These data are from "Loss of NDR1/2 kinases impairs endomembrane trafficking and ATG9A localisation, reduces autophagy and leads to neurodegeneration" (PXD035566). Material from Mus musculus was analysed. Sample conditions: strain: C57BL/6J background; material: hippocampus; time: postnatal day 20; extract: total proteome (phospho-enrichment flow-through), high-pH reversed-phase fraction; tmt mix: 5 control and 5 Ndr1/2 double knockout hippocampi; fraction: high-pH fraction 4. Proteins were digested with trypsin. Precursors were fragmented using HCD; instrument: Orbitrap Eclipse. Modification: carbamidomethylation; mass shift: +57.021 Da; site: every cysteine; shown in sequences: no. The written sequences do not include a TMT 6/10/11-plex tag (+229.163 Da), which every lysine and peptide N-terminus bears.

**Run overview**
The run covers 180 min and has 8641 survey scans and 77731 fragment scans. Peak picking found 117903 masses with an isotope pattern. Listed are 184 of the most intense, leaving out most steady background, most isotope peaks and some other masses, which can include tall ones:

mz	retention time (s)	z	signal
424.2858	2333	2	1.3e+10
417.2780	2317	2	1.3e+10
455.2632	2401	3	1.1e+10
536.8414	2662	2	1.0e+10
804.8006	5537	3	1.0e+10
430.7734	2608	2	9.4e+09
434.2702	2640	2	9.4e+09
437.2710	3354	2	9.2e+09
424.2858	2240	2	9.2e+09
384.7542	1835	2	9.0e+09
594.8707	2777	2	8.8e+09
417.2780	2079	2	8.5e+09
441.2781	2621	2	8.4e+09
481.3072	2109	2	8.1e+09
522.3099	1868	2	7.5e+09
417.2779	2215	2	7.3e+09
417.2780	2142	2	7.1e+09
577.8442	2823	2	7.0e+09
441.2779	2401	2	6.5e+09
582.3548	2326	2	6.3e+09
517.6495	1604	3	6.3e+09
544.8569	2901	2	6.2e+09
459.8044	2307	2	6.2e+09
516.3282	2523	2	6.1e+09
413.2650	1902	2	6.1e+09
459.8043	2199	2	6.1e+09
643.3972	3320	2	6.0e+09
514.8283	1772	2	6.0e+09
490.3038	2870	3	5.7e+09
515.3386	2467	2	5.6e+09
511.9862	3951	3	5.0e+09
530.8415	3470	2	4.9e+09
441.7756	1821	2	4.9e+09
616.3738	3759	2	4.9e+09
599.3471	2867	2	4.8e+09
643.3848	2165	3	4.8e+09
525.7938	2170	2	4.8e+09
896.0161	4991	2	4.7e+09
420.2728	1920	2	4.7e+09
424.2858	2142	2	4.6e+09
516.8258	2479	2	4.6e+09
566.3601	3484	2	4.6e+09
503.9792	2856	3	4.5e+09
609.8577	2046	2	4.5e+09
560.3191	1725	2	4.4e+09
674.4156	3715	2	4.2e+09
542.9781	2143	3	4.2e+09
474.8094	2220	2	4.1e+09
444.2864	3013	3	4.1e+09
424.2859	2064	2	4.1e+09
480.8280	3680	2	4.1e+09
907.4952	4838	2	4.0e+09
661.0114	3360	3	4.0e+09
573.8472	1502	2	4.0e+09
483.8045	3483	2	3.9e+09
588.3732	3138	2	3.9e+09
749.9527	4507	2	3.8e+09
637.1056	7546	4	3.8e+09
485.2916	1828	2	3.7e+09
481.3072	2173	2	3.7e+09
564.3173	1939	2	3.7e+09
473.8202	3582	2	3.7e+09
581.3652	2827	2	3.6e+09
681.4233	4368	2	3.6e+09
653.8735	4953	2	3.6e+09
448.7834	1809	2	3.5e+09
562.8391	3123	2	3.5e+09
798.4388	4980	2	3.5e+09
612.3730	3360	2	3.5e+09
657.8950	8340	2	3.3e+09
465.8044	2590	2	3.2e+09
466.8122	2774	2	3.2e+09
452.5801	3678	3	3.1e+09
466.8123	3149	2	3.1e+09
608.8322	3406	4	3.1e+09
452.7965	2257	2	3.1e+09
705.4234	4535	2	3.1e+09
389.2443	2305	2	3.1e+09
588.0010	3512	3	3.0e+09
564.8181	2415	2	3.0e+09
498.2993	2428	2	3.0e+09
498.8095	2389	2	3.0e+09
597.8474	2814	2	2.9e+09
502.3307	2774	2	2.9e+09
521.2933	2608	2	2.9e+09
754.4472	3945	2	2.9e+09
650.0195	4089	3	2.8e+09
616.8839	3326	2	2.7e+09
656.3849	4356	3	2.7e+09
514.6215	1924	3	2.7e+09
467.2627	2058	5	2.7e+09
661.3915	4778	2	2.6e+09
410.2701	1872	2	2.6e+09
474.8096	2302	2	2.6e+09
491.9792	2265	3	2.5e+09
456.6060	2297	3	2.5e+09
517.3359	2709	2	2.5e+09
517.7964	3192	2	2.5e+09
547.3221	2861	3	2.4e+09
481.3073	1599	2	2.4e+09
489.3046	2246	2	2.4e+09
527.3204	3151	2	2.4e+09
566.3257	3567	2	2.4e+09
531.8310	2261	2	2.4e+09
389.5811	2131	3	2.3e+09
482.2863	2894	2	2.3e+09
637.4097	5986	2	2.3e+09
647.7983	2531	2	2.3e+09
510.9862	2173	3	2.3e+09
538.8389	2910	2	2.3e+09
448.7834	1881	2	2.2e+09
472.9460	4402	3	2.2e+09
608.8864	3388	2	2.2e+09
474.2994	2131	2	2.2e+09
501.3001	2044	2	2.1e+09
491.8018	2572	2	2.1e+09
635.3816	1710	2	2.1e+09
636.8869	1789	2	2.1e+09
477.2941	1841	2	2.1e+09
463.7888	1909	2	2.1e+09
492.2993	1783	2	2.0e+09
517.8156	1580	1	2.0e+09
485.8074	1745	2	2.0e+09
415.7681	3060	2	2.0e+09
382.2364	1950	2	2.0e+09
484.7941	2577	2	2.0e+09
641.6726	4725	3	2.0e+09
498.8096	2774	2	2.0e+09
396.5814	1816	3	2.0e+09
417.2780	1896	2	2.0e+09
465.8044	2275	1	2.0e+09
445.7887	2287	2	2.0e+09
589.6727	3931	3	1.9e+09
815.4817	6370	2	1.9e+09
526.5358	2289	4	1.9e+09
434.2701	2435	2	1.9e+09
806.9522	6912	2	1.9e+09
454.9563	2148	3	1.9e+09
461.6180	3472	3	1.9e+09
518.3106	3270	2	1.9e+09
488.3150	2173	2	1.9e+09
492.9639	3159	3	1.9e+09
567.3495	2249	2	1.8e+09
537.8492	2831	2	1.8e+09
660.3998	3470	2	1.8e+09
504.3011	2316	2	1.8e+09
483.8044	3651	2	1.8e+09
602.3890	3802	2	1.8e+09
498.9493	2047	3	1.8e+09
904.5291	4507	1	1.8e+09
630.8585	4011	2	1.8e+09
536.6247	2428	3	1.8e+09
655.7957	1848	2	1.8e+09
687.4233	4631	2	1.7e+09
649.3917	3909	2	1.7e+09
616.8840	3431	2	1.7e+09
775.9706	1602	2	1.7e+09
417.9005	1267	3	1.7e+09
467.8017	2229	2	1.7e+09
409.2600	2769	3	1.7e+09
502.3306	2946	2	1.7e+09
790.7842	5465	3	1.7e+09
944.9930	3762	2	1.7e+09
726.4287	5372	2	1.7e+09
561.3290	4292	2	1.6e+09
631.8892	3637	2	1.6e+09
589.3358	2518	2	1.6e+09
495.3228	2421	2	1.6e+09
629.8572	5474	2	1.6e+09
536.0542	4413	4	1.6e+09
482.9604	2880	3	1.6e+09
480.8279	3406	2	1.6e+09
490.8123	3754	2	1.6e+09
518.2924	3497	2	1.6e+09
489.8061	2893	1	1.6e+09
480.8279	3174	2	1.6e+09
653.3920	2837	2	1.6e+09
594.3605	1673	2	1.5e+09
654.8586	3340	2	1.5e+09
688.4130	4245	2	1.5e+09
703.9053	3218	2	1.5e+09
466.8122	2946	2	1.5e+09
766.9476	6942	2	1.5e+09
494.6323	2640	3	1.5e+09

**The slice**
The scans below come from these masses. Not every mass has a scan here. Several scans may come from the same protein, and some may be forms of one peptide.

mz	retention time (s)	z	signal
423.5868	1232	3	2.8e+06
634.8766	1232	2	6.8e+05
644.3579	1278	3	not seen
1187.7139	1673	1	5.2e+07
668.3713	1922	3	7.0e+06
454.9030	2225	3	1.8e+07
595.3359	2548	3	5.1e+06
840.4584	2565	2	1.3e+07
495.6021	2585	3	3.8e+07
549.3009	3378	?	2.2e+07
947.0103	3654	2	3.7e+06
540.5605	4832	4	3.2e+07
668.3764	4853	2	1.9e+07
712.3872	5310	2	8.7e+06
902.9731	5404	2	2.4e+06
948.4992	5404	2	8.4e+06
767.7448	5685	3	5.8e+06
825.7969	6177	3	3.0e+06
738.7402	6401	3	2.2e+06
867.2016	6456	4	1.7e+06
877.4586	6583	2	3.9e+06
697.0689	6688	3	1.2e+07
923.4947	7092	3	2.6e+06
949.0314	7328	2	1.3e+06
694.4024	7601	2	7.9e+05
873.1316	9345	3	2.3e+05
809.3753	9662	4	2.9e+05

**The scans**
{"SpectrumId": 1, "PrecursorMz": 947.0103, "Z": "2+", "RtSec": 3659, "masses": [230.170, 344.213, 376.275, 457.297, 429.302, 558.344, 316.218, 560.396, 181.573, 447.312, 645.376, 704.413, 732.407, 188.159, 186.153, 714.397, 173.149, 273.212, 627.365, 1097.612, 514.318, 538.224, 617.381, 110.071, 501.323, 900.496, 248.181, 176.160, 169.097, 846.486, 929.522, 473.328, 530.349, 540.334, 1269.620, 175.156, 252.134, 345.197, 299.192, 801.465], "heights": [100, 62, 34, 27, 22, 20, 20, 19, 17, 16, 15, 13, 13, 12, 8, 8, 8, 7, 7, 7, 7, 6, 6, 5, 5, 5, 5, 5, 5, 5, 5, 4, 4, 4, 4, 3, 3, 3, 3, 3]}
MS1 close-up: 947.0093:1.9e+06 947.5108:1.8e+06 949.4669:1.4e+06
Ions assigned:
| m/z | ion |
|---|---|
| 376.275 | y1 +K |
| 447.312 | y2 +A |
| 560.396 | y3 +L |
| 846.486 | y6 +NGD |
| 344.213 | b1 +N |
| 457.297 | b2 +L |
| 558.344 | b3 +T |
| 645.376 | b4 +S |
| 732.407 | b5 +S |
| 900.496 | b7 +PA |
| 929.522 | y7-CH4SO |
| 1097.612 | y9-CH4SO |
| 540.334 | b3-H2O |
| 627.365 | b4-H2O |
| 714.397 | b5-H2O |
| 1269.620 | b11-CH4SO |
| 316.218 | a1 |
| 429.302 | a2 |
| 530.349 | a3 |
| 617.381 | a4 |
| 704.413 | a5 |
| 169.097 | int PA |
| 230.170 | intact tag |
Assignment: NLTSSPAM[Oxidation]NGDLAK [0.99]
Protein: 182 kDa tankyrase-1-binding protein (Tnks1bp1, P58871)

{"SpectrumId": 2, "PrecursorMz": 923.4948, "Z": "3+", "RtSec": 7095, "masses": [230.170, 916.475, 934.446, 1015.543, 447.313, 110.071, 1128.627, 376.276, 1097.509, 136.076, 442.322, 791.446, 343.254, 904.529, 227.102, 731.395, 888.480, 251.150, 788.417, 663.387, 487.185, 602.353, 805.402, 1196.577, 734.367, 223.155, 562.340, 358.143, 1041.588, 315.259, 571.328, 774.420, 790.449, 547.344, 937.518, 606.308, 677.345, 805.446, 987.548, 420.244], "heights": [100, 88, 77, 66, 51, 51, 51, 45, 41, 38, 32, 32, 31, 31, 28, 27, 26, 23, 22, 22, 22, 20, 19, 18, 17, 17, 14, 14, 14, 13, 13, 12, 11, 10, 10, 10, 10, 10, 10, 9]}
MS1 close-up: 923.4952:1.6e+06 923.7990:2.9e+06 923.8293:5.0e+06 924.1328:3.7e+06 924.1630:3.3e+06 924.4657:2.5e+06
Ions assigned:
| m/z | ion |
|---|---|
| 376.276 | y1 +K |
| 447.313 | y2 +A |
| 562.340 | y3 +D |
| 663.387 | y4 +T |
| 791.446 | y5 +Q |
| 904.529 | y6 +L |
| 1041.588 | y7 +H |
| 343.254 | b1 +L |
| 442.322 | b2 +V |
| 602.353 | b3 +C |
| 731.395 | b4 +E |
| 788.417 | b5 +G |
| 916.475 | b6 +Q |
| 1015.543 | b7 +V |
| 1128.627 | b8 +L |
| 774.420 | y5-NH3 |
| 315.259 | a1 |
| 888.480 | a6 |
| 987.548 | a7 |
| 223.155 | int IH-CO |
| 227.102 | int PE |
| 251.150 | int IH |
| 358.143 | int PEM |
| 487.185 | int PEME |
| 110.071 | immonium H |
| 230.170 | intact tag |
Assignment: LVCEGQVLPEMEIHLQTDAK [0.99]
Protein: Heat shock protein 75 kDa, mitochondrial (Trap1, Q9CQN1)

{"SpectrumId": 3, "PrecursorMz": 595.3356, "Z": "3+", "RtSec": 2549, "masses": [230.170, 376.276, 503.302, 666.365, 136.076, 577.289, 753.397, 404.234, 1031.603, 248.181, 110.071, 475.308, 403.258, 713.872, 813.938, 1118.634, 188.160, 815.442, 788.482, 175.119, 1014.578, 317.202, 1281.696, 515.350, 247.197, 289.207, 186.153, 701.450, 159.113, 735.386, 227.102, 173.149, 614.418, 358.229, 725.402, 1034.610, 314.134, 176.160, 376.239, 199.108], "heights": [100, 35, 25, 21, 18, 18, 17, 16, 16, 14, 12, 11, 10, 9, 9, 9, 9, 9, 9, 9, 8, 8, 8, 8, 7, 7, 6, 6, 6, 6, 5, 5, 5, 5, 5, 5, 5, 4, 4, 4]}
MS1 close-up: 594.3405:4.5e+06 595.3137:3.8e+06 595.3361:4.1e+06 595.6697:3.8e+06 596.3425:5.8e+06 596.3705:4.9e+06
Ions assigned:
| m/z | ion |
|---|---|
| 376.276 | y1 +K |
| 403.258 | y5++ |
| 1031.603 | y7 +PE |
| 1118.634 | y8 +S |
| 1281.696 | y9 +Y |
| 317.202 | b1 +S |
| 404.234 | b2 +S |
| 503.302 | b3 +V |
| 666.365 | b4 +Y |
| 753.397 | b5 +S |
| 515.350 | y2-NH3 |
| 614.418 | y3-NH3 |
| 701.450 | y4-NH3 |
| 788.482 | y5-NH3 |
| 1014.578 | y7-NH3 |
| 725.402 | y11-H2O++ |
| 735.386 | b5-H2O |
| 289.207 | a1 |
| 376.239 | a2 |
| 475.308 | a3 |
| 199.108 | int PE-CO |
| 227.102 | int PE |
| 314.134 | int SPE |
| 136.076 | immonium Y |
| 230.170 | intact tag |
Assignment: SSVYSPESSVRK [0.99]
Protein: Inositol hexakisphosphate and diphosphoinositol-pentakisphosphate kinase 1 (Ppip5k1, A2ARP1)

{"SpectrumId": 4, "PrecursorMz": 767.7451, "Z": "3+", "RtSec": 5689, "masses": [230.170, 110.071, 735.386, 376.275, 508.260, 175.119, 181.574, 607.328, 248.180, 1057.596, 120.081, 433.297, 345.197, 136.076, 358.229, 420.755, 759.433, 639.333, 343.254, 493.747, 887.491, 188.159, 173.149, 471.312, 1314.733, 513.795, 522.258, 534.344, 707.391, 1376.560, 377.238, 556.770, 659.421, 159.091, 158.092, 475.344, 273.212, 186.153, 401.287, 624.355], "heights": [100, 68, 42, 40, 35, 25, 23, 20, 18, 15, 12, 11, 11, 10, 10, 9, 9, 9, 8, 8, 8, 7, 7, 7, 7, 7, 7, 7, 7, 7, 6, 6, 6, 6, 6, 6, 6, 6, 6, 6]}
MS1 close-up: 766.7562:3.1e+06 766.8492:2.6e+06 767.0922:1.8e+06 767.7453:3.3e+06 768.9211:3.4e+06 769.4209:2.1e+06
Ions assigned:
| m/z | ion |
|---|---|
| 175.119 | y1 +R |
| 401.287 | y3 +LL |
| 759.433 | y7 |
| 887.491 | y8 +Q |
| 1057.596 | y10 +GL |
| 1314.733 | y13 +GSL |
| 508.260 | b2 +YD |
| 607.328 | b3 +V |
| 735.386 | b4 +Q |
| 493.747 | b6++ +HN |
| 522.258 | b7++ +G |
| 158.092 | y1-NH3 |
| 556.770 | b8-H2O++ |
| 707.391 | a4 |
| 110.071 | immonium H |
| 136.076 | immonium Y |
| 230.170 | intact tag |
Assignment: YDVQHNGSLGLQGTAELLR via the M+1 peak [0.99]
Protein: Inositol hexakisphosphate and diphosphoinositol-pentakisphosphate kinase 1 (Ppip5k1, A2ARP1)

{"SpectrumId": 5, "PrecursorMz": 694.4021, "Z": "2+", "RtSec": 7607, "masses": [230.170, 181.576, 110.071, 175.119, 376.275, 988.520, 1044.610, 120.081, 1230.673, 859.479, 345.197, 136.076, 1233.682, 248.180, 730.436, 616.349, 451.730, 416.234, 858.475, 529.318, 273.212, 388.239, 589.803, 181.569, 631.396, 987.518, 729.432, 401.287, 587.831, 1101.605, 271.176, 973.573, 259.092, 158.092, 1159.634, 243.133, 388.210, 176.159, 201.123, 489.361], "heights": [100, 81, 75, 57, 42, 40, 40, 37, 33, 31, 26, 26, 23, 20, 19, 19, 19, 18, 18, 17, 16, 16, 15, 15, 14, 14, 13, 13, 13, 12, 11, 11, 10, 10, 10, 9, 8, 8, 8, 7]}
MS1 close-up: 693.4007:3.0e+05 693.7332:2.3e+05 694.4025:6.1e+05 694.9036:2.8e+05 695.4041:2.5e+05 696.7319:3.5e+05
Ions assigned:
| m/z | ion |
|---|---|
| 175.119 | y1 +R |
| 401.287 | y3 +IL |
| 859.479 | y7 |
| 345.197 | b1 +D |
| 416.234 | b2 +A |
| 529.318 | b3 +L |
| 616.349 | b4 +S |
| 729.432 | b5 +L |
| 858.475 | b6 +E |
| 987.518 | b7 +E |
| 158.092 | y1-NH3 |
| 271.176 | y2-NH3 |
| 388.239 | a2 |
| 230.170 | intact tag |
Assignment: DALSLEEILR [0.99]
Protein: Spire type actin nucleation factor 1 (Spire1, A0A5H1ZRL1)

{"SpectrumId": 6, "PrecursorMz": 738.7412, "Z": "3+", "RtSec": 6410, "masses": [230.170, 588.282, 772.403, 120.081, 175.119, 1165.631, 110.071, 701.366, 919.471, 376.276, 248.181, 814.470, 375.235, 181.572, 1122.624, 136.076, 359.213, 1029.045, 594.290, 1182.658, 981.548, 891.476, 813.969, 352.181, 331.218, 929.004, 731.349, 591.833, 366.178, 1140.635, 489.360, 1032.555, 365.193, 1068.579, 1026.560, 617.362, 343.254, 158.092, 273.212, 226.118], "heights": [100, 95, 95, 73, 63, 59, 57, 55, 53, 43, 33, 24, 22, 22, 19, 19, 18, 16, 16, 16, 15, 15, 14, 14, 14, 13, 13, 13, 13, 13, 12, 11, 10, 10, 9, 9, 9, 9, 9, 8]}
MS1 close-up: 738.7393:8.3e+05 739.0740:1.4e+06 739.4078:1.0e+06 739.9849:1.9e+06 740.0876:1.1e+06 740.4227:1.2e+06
Ions assigned:
| m/z | ion |
|---|---|
| 175.119 | y1 +R |
| 375.235 | y3 +SI |
| 617.362 | y5 +LE |
| 1182.658 | y10 |
| 591.833 | y10++ |
| 813.969 | y14++ |
| 359.213 | b1 +E |
| 588.282 | b4 +GGD |
| 701.366 | b5 +I |
| 772.403 | b6 +A |
| 919.471 | b7 +F |
| 1032.555 | b8 +I |
| 158.092 | y1-NH3 |
| 981.548 | y8-NH3 |
| 1068.579 | y9-NH3 |
| 1165.631 | y10-NH3 |
| 891.476 | y16-NH3++ |
| 331.218 | a1 |
| 226.118 | int PQ |
| 120.081 | immonium F |
| 230.170 | intact tag |
| 814.470 | y14++ isotope |
Assignment: EGGDIAFIPSPQRLESIR [0.99]
Protein: Voltage-dependent L-type calcium channel subunit beta-3 (Cacnb3, P54285)

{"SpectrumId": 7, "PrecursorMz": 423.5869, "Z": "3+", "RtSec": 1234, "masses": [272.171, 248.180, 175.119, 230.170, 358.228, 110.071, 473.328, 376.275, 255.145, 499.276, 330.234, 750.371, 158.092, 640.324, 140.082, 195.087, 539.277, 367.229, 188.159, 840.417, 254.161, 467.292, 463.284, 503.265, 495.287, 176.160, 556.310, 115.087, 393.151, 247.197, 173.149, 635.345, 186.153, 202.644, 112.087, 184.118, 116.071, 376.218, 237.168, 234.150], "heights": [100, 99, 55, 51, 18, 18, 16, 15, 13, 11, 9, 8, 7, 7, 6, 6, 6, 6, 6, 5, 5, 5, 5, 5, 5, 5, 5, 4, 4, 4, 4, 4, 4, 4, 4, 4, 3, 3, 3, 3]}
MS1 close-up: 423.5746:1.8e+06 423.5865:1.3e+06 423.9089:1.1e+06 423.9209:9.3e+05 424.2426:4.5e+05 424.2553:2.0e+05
Ions assigned:
| m/z | ion |
|---|---|
| 376.275 | y1 +K |
| 473.328 | y2 +P |
| 237.168 | y2++ |
| 367.229 | b1 +H |
| 184.118 | b1++ |
| 539.277 | b3 +GD |
| 110.071 | immonium H |
| 112.087 | immonium R-NH3 |
| 230.170 | intact tag |
Assignment: HGDRTPK [0.90]
Protein: Inositol hexakisphosphate and diphosphoinositol-pentakisphosphate kinase 1 (Ppip5k1, A2ARP1) (or a close relative)

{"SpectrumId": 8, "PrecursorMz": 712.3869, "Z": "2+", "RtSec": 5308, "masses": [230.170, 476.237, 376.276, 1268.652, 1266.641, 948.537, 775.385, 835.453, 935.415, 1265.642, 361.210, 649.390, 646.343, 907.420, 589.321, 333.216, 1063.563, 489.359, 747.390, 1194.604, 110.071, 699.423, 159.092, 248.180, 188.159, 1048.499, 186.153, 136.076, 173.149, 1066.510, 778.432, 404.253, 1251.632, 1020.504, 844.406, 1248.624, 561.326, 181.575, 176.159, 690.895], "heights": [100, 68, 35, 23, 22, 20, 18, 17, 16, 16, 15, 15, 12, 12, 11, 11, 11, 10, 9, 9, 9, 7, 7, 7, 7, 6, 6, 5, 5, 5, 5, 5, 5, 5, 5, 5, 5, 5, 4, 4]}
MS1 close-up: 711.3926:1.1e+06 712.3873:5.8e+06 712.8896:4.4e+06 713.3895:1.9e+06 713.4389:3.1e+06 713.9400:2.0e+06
Ions assigned:
| m/z | ion |
|---|---|
| 376.276 | y1 +K |
| 489.359 | y2 +L |
| 649.390 | y3 +C |
| 778.432 | y4 +E |
| 835.453 | y5 +G |
| 948.537 | y6 +L |
| 1063.563 | y7 +D |
| 361.210 | b1 +M |
| 476.237 | b2 +D |
| 589.321 | b3 +L |
| 646.343 | b4 +G |
| 775.385 | b5 +E |
| 935.415 | b6 +C |
| 1048.499 | b7 +L |
| 333.216 | a1 |
| 561.326 | a3 |
| 747.390 | a5 |
| 907.420 | a6 |
| 1020.504 | a7 |
| 230.170 | intact tag |
Assignment: MDLGECLK [0.99]
Protein: Putative RNA-binding protein Luc7-like 2 (Luc7l2, Q7TNC4)

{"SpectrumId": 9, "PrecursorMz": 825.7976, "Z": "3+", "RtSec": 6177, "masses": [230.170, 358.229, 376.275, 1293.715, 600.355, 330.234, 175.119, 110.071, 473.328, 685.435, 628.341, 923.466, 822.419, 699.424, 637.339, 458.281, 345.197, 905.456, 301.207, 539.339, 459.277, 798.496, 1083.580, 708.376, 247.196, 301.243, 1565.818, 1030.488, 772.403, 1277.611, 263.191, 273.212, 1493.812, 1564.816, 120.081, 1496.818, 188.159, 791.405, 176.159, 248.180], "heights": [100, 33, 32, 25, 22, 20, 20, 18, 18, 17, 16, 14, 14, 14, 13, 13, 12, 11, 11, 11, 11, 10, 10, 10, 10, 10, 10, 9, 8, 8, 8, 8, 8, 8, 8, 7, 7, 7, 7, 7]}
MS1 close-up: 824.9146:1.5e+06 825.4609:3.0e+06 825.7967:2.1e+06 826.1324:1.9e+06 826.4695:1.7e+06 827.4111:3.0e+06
Ions assigned:
| m/z | ion |
|---|---|
| 376.275 | y1 +K |
| 1564.816 | y11 |
| 301.207 | b1 +A |
| 600.355 | b4 +LAD |
| 699.424 | b5 +V |
| 798.496 | b6 +V |
| 273.212 | a1 |
| 230.170 | intact tag |
| 1565.818 | y11 isotope |
Assignment: ALADVVIPQEYGISREEK [0.90]
Protein: Inositol hexakisphosphate and diphosphoinositol-pentakisphosphate kinase 1 (Ppip5k1, A2ARP1)

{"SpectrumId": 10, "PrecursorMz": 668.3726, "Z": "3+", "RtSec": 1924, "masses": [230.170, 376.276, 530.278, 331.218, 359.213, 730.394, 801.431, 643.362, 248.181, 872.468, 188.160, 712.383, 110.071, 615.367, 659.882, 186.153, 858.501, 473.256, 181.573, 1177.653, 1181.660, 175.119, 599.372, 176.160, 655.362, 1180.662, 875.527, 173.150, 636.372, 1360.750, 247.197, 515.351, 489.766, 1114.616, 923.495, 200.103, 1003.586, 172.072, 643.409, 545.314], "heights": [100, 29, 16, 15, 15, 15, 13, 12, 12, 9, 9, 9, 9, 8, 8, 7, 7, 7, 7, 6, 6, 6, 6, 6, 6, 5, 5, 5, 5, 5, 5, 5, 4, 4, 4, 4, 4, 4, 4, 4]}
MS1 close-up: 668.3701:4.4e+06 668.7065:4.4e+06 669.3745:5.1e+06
Ions assigned:
| m/z | ion |
|---|---|
| 376.276 | y1 +K |
| 875.527 | y6 |
| 1003.586 | y7 +Q |
| 1360.750 | y11 |
| 359.213 | b1 +E |
| 473.256 | b2 +N |
| 530.278 | b3 +G |
| 643.362 | b4 +L |
| 730.394 | b5 +S |
| 801.431 | b6 +A |
| 872.468 | b7 +A |
| 515.351 | y2-NH3 |
| 643.409 | y3-NH3 |
| 858.501 | y6-NH3 |
| 1114.616 | y8-NH3 |
| 712.383 | b5-H2O |
| 331.218 | a1 |
| 615.367 | a4 |
| 172.072 | int NG |
| 200.103 | int AQ |
| 230.170 | intact tag |
Assignment: ENGLSAAQQGSAQRK [0.99]
Protein: Spire type actin nucleation factor 1 (Spire1, A0A5H1ZRL1)

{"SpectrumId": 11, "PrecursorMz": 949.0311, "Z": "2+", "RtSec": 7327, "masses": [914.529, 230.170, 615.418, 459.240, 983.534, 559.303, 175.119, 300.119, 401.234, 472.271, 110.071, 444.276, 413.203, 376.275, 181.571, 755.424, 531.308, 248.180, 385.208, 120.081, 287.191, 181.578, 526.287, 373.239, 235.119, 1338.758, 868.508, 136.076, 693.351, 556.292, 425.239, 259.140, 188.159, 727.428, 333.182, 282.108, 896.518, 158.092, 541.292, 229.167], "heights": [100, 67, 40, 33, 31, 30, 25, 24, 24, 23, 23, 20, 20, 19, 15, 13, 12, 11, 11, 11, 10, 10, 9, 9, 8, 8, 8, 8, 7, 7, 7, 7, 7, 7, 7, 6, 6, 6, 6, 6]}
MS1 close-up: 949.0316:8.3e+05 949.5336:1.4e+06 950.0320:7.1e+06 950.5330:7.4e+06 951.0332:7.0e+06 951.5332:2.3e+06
Ions assigned:
| m/z | ion |
|---|---|
| 175.119 | y1 +R |
| 615.418 | y5 |
| 914.529 | y8 +PSD |
| 1338.758 | y12 |
| 287.191 | b1 +G |
| 401.234 | b2 +N |
| 472.271 | b3 +A |
| 559.303 | b4 +S |
| 755.424 | b6 +PV |
| 868.508 | b7 +L |
| 983.534 | b8 +D |
| 158.092 | y1-NH3 |
| 259.140 | y2-NH3 |
| 896.518 | y8-H2O |
| 541.292 | b4-H2O |
| 373.239 | a2 |
| 444.276 | a3 |
| 531.308 | a4 |
| 727.428 | a6 |
| 282.108 | int DPS-H2O |
| 300.119 | int DPS |
| 413.203 | int LDPS |
| 425.239 | int PVLD |
| 526.287 | int PSDLI |
| 230.170 | intact tag |
Assignment: GNASPVLDPSDLILTR [0.99]
Protein: GPN-loop GTPase 1 (Gpn1, Q8VCE2)

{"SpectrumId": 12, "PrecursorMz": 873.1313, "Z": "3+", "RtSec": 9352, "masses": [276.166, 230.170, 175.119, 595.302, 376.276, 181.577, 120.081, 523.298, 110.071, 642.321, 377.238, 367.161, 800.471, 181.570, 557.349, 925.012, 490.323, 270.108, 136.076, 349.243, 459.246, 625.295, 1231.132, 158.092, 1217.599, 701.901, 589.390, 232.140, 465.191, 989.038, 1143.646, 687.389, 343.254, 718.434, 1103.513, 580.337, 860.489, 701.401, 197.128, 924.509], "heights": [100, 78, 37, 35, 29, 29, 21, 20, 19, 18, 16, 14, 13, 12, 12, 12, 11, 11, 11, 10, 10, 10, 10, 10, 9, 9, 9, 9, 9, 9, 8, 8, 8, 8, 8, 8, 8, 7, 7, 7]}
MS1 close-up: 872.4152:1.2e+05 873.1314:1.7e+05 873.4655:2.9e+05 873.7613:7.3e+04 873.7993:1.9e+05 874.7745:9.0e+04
Ions assigned:
| m/z | ion |
|---|---|
| 175.119 | y1 +R |
| 276.166 | y2 +T |
| 642.321 | y6 |
| 1103.513 | y10 |
| 377.238 | b1 +F |
| 490.323 | b2 +I |
| 589.390 | b3 +V |
| 718.434 | b4 +E |
| 580.337 | b8++ |
| 701.401 | b10++ +LE |
| 924.509 | b14++ |
| 158.092 | y1-NH3 |
| 625.295 | y6-NH3 |
| 349.243 | a1 |
| 270.108 | int PGD |
| 367.161 | int PPGD |
| 120.081 | immonium F |
| 230.170 | intact tag |
| 701.901 | b10++ isotope |
| 925.012 | b14++ isotope |
Assignment: FIVEGLRDLELFGEQPPGDTR [0.99]
Protein: STE20-related kinase adapter protein alpha (Strada, Q3UUJ4)

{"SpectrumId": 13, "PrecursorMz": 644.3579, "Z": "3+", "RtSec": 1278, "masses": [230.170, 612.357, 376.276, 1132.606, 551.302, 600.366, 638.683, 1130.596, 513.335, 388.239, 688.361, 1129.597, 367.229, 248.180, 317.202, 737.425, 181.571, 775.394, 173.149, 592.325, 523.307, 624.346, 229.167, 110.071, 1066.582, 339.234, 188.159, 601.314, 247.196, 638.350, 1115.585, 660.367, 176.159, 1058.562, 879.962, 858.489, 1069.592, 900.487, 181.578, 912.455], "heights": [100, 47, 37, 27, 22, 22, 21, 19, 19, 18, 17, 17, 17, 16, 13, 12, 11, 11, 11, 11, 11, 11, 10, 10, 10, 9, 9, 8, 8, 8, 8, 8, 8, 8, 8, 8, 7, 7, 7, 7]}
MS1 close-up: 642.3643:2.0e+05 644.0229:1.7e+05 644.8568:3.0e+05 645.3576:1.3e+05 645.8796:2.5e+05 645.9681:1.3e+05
Ions assigned:
| m/z | ion |
|---|---|
| 601.314 | b3 +QNE |
| 858.489 | y7-NH3 |
| 638.350 | precursor-NH3+++ |
| 230.170 | intact tag |
| 638.683 | precursor-NH3+++ isotope |
Assignment: QNEQASAPPPRRPPR via the M+1 peak [0.50]
Protein: 182 kDa tankyrase-1-binding protein (Tnks1bp1, P58871), if the peptide is right

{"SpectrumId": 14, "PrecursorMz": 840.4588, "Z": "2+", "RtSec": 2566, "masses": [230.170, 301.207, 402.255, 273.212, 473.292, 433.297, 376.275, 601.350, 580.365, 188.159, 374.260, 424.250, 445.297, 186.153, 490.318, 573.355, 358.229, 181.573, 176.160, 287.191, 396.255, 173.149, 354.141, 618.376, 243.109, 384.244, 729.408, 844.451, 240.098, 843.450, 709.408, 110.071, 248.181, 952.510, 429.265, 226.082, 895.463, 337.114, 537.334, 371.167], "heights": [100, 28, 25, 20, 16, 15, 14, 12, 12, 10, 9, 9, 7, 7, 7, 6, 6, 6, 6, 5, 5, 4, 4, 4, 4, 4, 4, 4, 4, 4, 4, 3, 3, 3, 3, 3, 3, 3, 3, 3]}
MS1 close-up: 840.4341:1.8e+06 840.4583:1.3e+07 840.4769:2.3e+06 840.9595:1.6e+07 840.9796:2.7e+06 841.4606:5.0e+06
Ions assigned:
| m/z | ion |
|---|---|
| 376.275 | y1 +K |
| 433.297 | y2 +G |
| 580.365 | y3 +F |
| 709.408 | y4 +E |
| 301.207 | b1 +A |
| 402.255 | b2 +T |
| 473.292 | b3 +A |
| 601.350 | b4 +Q |
| 729.408 | b5 +Q |
| 843.450 | b6 +N |
| 384.244 | b2-H2O |
| 273.212 | a1 |
| 374.260 | a2 |
| 445.297 | a3 |
| 573.355 | a4 |
| 243.109 | int QN |
| 371.167 | int QQN |
| 230.170 | intact tag |
| 844.451 | b6 isotope |
Assignment: ATAQQNQEFGK [0.99]
Protein: 182 kDa tankyrase-1-binding protein (Tnks1bp1, P58871)

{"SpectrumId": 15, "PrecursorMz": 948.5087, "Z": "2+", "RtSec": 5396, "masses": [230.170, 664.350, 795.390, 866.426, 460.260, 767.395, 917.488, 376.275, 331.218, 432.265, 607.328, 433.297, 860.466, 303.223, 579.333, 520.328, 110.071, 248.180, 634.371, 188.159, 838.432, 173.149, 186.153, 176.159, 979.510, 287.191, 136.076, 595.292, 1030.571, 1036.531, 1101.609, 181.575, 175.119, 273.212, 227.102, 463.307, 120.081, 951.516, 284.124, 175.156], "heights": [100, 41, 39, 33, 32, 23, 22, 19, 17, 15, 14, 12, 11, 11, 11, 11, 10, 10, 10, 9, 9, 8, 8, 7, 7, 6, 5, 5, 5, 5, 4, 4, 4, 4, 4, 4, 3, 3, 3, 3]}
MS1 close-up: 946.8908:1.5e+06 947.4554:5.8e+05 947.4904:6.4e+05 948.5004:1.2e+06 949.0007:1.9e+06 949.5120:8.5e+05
Ions assigned: no ion series assigned
Assignment: unassigned

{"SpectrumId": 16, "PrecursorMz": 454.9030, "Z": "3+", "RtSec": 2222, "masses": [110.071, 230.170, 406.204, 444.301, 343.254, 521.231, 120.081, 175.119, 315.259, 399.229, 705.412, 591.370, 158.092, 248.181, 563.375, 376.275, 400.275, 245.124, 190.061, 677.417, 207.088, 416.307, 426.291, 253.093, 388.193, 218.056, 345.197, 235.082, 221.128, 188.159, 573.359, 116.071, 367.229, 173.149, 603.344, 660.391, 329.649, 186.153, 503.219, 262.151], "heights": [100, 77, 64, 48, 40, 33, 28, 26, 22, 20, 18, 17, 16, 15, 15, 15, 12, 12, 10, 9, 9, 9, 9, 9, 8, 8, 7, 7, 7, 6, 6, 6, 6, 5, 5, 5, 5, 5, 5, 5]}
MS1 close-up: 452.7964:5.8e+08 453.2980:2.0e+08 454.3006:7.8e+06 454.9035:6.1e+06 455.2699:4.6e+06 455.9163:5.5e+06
Ions assigned:
| m/z | ion |
|---|---|
| 175.119 | y1 +R |
| 262.151 | y2 +S |
| 406.204 | y4 +GS |
| 521.231 | y5 +D |
| 329.649 | y6++ +H |
| 343.254 | b1 +L |
| 444.301 | b2 +T |
| 591.370 | b3 +F |
| 705.412 | b4 +N |
| 158.092 | y1-NH3 |
| 245.124 | y2-NH3 |
| 388.193 | y4-H2O |
| 503.219 | y5-H2O |
| 426.291 | b2-H2O |
| 573.359 | b3-H2O |
| 315.259 | a1 |
| 416.307 | a2 |
| 563.375 | a3 |
| 677.417 | a4 |
| 253.093 | int HD |
| 110.071 | immonium H |
| 120.081 | immonium F |
| 230.170 | intact tag |
Assignment: LTFNHDGSSR [0.99]
Protein: 182 kDa tankyrase-1-binding protein (Tnks1bp1, P58871)

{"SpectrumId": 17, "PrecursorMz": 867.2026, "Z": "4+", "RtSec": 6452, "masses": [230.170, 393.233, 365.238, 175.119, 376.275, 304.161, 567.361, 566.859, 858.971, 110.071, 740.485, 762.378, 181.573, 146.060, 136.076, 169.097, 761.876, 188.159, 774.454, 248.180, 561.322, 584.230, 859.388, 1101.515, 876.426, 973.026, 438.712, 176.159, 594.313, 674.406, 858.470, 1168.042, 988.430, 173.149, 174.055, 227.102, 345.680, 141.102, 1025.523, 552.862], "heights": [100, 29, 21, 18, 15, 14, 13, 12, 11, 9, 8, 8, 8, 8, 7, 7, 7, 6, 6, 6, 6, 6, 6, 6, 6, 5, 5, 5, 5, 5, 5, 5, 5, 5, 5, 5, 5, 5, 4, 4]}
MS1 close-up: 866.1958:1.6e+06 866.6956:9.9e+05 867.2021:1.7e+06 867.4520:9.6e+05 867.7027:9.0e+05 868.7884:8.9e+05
Ions assigned: no ion series assigned
Assignment: no reliable match

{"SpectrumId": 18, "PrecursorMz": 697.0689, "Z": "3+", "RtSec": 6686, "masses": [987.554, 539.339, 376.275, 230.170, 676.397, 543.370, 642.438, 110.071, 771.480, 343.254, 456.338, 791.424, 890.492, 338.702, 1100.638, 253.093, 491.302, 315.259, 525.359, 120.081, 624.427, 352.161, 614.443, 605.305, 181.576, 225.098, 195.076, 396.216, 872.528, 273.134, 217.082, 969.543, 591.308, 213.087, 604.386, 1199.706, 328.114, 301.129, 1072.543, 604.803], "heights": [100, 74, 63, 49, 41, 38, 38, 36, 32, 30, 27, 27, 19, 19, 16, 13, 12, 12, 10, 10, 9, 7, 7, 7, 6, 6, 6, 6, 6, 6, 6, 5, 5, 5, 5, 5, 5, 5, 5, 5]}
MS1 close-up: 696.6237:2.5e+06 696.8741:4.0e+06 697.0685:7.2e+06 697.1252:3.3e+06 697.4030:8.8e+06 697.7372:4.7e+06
Ions assigned:
| m/z | ion |
|---|---|
| 376.275 | y1 +K |
| 539.339 | y2 +Y |
| 676.397 | y3 +H |
| 338.702 | y3++ |
| 791.424 | y4 +D |
| 396.216 | y4++ |
| 890.492 | y5 +V |
| 343.254 | b1 +L |
| 456.338 | b2 +I |
| 543.370 | b3 +S |
| 642.438 | b4 +V |
| 771.480 | b5 +E |
| 872.528 | b6 +T |
| 987.554 | b7 +D |
| 1100.638 | b8 +I |
| 1199.706 | b9 +V |
| 525.359 | b3-H2O |
| 624.427 | b4-H2O |
| 969.543 | b7-H2O |
| 315.259 | a1 |
| 614.443 | a4 |
| 217.082 | int TD |
| 225.098 | int DH-CO |
| 253.093 | int DH |
| 273.134 | int HY-CO |
| 301.129 | int HY |
| 352.161 | int VDH |
| 110.071 | immonium H |
| 230.170 | intact tag |
Assignment: LISVETDIVVDHYK [0.99]
Protein: Heat shock protein 75 kDa, mitochondrial (Trap1, Q9CQN1)

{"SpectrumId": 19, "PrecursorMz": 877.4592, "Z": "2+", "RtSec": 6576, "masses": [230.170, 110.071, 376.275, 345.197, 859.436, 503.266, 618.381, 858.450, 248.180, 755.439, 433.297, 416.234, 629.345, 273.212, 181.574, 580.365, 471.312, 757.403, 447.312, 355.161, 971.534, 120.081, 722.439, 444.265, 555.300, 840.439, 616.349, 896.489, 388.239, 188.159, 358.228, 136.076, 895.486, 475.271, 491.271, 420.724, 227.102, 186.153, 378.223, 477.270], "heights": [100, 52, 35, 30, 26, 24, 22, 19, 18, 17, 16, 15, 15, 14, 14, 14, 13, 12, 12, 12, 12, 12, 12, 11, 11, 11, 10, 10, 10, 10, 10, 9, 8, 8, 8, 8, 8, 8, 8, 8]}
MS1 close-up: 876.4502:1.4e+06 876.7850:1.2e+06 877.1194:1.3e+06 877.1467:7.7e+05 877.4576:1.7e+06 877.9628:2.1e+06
Ions assigned:
| m/z | ion |
|---|---|
| 376.275 | y1 +K |
| 433.297 | y2 +G |
| 580.365 | y3 +F |
| 895.486 | y5 +WE |
| 345.197 | b1 +D |
| 416.234 | b2 +A |
| 503.266 | b3 +S |
| 616.349 | b4 +L |
| 859.436 | b6 +QD |
| 388.239 | a2 |
| 475.271 | a3 |
| 120.081 | immonium F |
| 230.170 | intact tag |
Assignment: DASLQDWEFGK [0.99]
Protein: 182 kDa tankyrase-1-binding protein (Tnks1bp1, P58871)

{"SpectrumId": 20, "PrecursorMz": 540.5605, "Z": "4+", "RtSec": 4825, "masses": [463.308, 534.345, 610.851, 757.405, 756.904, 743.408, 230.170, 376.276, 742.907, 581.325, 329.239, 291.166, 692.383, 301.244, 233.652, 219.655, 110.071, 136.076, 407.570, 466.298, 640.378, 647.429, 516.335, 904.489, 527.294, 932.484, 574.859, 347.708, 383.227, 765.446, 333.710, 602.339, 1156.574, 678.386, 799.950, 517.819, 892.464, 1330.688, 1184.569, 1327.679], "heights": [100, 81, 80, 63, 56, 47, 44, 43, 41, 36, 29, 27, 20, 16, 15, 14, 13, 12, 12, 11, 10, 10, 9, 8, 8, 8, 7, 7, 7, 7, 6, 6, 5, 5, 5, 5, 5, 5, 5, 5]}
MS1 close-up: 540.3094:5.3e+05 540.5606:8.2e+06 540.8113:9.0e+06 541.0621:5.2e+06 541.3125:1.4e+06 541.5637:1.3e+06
Ions assigned:
| m/z | ion |
|---|---|
| 376.276 | y1 +K |
| 463.308 | y2 +S |
| 534.345 | y3 +A |
| 647.429 | y4 +I |
| 329.239 | b1 +V |
| 466.298 | b2 +H |
| 233.652 | b2++ |
| 581.325 | b3 +D |
| 291.166 | b3++ |
| 347.708 | b4++ +L |
| 765.446 | b5 +A |
| 383.227 | b5++ |
| 517.819 | b7++ +LR |
| 610.851 | b9++ +AD |
| 407.570 | b9+++ |
| 692.383 | b10++ +Y |
| 756.904 | b11++ +E |
| 516.335 | y3-H2O |
| 602.339 | b9-NH3++ |
| 301.244 | a1 |
| 110.071 | immonium H |
| 136.076 | immonium Y |
| 230.170 | intact tag |
| 757.405 | b11++ isotope |
Assignment: VHDLALRADYEIASK [0.99]
Protein: Putative RNA-binding protein Luc7-like 2 (Luc7l2, Q7TNC4)

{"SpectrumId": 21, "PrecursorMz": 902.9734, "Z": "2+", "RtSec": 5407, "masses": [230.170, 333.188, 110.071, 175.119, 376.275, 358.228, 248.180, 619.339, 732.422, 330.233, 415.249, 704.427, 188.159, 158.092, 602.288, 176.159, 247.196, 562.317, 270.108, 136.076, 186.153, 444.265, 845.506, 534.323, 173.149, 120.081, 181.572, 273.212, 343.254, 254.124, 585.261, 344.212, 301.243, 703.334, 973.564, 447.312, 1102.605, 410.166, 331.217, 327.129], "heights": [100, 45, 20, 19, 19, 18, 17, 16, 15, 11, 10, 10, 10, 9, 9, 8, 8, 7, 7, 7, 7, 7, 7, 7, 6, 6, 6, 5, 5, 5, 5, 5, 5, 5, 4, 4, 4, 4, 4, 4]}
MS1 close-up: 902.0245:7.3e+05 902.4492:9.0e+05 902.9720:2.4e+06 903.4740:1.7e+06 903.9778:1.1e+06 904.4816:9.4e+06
Ions assigned:
| m/z | ion |
|---|---|
| 175.119 | y1 +R |
| 333.188 | y3 +GT |
| 602.288 | y6 +PGD |
| 703.334 | y7 +T |
| 358.228 | b1 +Q |
| 415.249 | b2 +G |
| 562.317 | b3 +F |
| 619.339 | b4 +G |
| 732.422 | b5 +L |
| 845.506 | b6 +L |
| 973.564 | b7 +Q |
| 1102.605 | b8 +E |
| 158.092 | y1-NH3 |
| 585.261 | y6-NH3 |
| 330.233 | a1 |
| 534.323 | a3 |
| 704.427 | a5 |
| 270.108 | int PGD |
| 327.129 | int PGDG |
| 120.081 | immonium F |
| 230.170 | intact tag |
Assignment: QGFGLLQETPGDGTR [0.99]
Protein: Inositol hexakisphosphate and diphosphoinositol-pentakisphosphate kinase 1 (Ppip5k1, A2ARP1)

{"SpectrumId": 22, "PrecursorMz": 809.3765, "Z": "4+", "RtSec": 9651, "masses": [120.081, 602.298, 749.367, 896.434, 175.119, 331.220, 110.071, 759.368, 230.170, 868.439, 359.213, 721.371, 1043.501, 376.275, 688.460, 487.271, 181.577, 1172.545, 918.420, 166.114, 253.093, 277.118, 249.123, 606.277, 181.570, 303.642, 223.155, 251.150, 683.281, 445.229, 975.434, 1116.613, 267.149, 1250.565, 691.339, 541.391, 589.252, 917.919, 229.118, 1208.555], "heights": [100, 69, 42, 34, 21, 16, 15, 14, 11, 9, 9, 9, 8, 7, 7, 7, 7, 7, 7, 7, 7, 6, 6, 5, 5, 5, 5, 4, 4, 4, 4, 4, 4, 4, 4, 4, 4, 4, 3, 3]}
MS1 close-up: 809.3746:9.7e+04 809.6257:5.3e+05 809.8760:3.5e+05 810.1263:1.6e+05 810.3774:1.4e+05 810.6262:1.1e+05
Ions assigned:
| m/z | ion |
|---|---|
| 175.119 | y1 +R |
| 331.220 | y2 +R |
| 166.114 | y2++ |
| 606.277 | y4 +CD |
| 303.642 | y4++ |
| 759.368 | y12++ |
| 917.919 | y15++ +AMD |
| 975.434 | y16++ +D |
| 359.213 | b1 +E |
| 487.271 | b2 +Q |
| 602.298 | b3 +D |
| 749.367 | b4 +F |
| 896.434 | b5 +F |
| 1043.501 | b6 +F |
| 1172.545 | b7 +E |
| 589.252 | y4-NH3 |
| 1250.565 | y10-NH3 |
| 721.371 | a4 |
| 868.439 | a5 |
| 223.155 | int HL-CO |
| 229.118 | int LD |
| 249.123 | int FE-CO |
| 251.150 | int HL |
| 253.093 | int DH |
| 277.118 | int FE |
| 110.071 | immonium H |
| 120.081 | immonium F |
| 230.170 | intact tag |
| 918.420 | y15++ isotope |
Assignment: EQDFFFELDAMDHLQSFIADCDRR [0.99]
Protein: Putative RNA-binding protein Luc7-like 2 (Luc7l2, Q7TNC4)

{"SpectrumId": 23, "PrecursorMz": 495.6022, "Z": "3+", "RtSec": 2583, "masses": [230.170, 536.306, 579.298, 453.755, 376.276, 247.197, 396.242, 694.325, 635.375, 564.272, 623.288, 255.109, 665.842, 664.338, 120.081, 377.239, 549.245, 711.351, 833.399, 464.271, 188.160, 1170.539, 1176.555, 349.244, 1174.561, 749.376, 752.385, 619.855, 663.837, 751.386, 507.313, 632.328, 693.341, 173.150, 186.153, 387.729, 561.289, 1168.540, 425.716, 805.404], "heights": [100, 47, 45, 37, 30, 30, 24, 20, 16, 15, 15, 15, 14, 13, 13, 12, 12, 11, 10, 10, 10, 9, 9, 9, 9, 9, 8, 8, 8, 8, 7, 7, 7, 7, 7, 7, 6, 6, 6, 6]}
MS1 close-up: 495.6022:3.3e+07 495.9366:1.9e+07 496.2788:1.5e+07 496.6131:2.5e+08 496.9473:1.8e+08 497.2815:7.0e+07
Ions assigned:
| m/z | ion |
|---|---|
| 376.276 | y1 +K |
| 536.306 | y2 +C |
| 635.375 | y3 +V |
| 396.242 | y4++ +R |
| 453.755 | y5++ +D |
| 377.239 | b1 +F |
| 464.271 | b2 +S |
| 579.298 | b3 +D |
| 694.325 | b4 +D |
| 425.716 | b5++ +R |
| 387.729 | y4-NH3++ |
| 561.289 | b3-H2O |
| 833.399 | b5-NH3 |
| 349.244 | a1 |
| 120.081 | immonium F |
| 230.170 | intact tag |
Assignment: FSDDRVCK [0.99]
Protein: Putative RNA-binding protein Luc7-like 2 (Luc7l2, Q7TNC4)

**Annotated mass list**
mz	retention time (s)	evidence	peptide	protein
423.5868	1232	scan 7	HGDRTPK	Ppip5k1 (or a close relative)
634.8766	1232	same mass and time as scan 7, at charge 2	HGDRTPK	Ppip5k1 (or a close relative)
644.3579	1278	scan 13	QNEQASAPPPRRPPR via the M+1 peak (uncertain)	Tnks1bp1, if the peptide is right
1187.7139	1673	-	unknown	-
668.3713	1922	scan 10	ENGLSAAQQGSAQRK	Spire1
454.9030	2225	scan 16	LTFNHDGSSR	Tnks1bp1
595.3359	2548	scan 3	SSVYSPESSVRK	Ppip5k1
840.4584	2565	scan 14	ATAQQNQEFGK	Tnks1bp1
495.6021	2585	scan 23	FSDDRVCK	Luc7l2
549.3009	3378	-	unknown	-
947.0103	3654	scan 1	NLTSSPAM[Oxidation]NGDLAK	Tnks1bp1
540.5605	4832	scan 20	VHDLALRADYEIASK	Luc7l2
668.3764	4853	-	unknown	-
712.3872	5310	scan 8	MDLGECLK	Luc7l2
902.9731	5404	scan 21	QGFGLLQETPGDGTR	Ppip5k1
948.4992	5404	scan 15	unknown	-
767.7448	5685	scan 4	YDVQHNGSLGLQGTAELLR via the M+1 peak	Ppip5k1
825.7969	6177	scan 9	ALADVVIPQEYGISREEK	Ppip5k1
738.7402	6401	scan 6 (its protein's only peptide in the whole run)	EGGDIAFIPSPQRLESIR	Cacnb3 (rests on one peptide)
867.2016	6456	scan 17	unknown	-
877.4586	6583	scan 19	DASLQDWEFGK	Tnks1bp1
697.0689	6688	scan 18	LISVETDIVVDHYK	Trap1
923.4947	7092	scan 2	LVCEGQVLPEMEIHLQTDAK	Trap1
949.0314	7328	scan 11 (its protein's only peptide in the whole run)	GNASPVLDPSDLILTR	Gpn1 (rests on one peptide)
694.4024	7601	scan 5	DALSLEEILR	Spire1
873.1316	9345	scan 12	FIVEGLRDLELFGEQPPGDTR	Strada
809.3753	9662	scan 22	EQDFFFELDAMDHLQSFIADCDRR	Luc7l2

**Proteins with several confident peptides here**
- Scans 1, 14, 16 and 19: 4 peptides of 182 kDa tankyrase-1-binding protein (Tnks1bp1, P58871). These scans cover residues 187-196, 243-256, 874-884 and 936-946 of its 1720 residues. Scan 13 may belong here too.
- Scans 2 and 18: 2 peptides of Heat shock protein 75 kDa, mitochondrial (Trap1, Q9CQN1). These scans cover residues 133-152 and 549-562 of its 706 residues.
- Scans 3, 4, 7, 9 and 21: 5 peptides of Inositol hexakisphosphate and diphosphoinositol-pentakisphosphate kinase 1 (Ppip5k1, A2ARP1). These scans cover residues 230-241, 400-406, 744-762, 766-783 and 1204-1218 of its 1436 residues. 1 of the peptides could also come from a close relative.
- Scans 5 and 10: 2 peptides of Spire type actin nucleation factor 1 (Spire1, A0A5H1ZRL1). These scans cover residues 22-31 and 423-437 of its 743 residues.
- Scans 8, 20, 22 and 23: 4 peptides of Putative RNA-binding protein Luc7-like 2 (Luc7l2, Q7TNC4). These scans cover residues 30-37 and 54-100 of its 392 residues.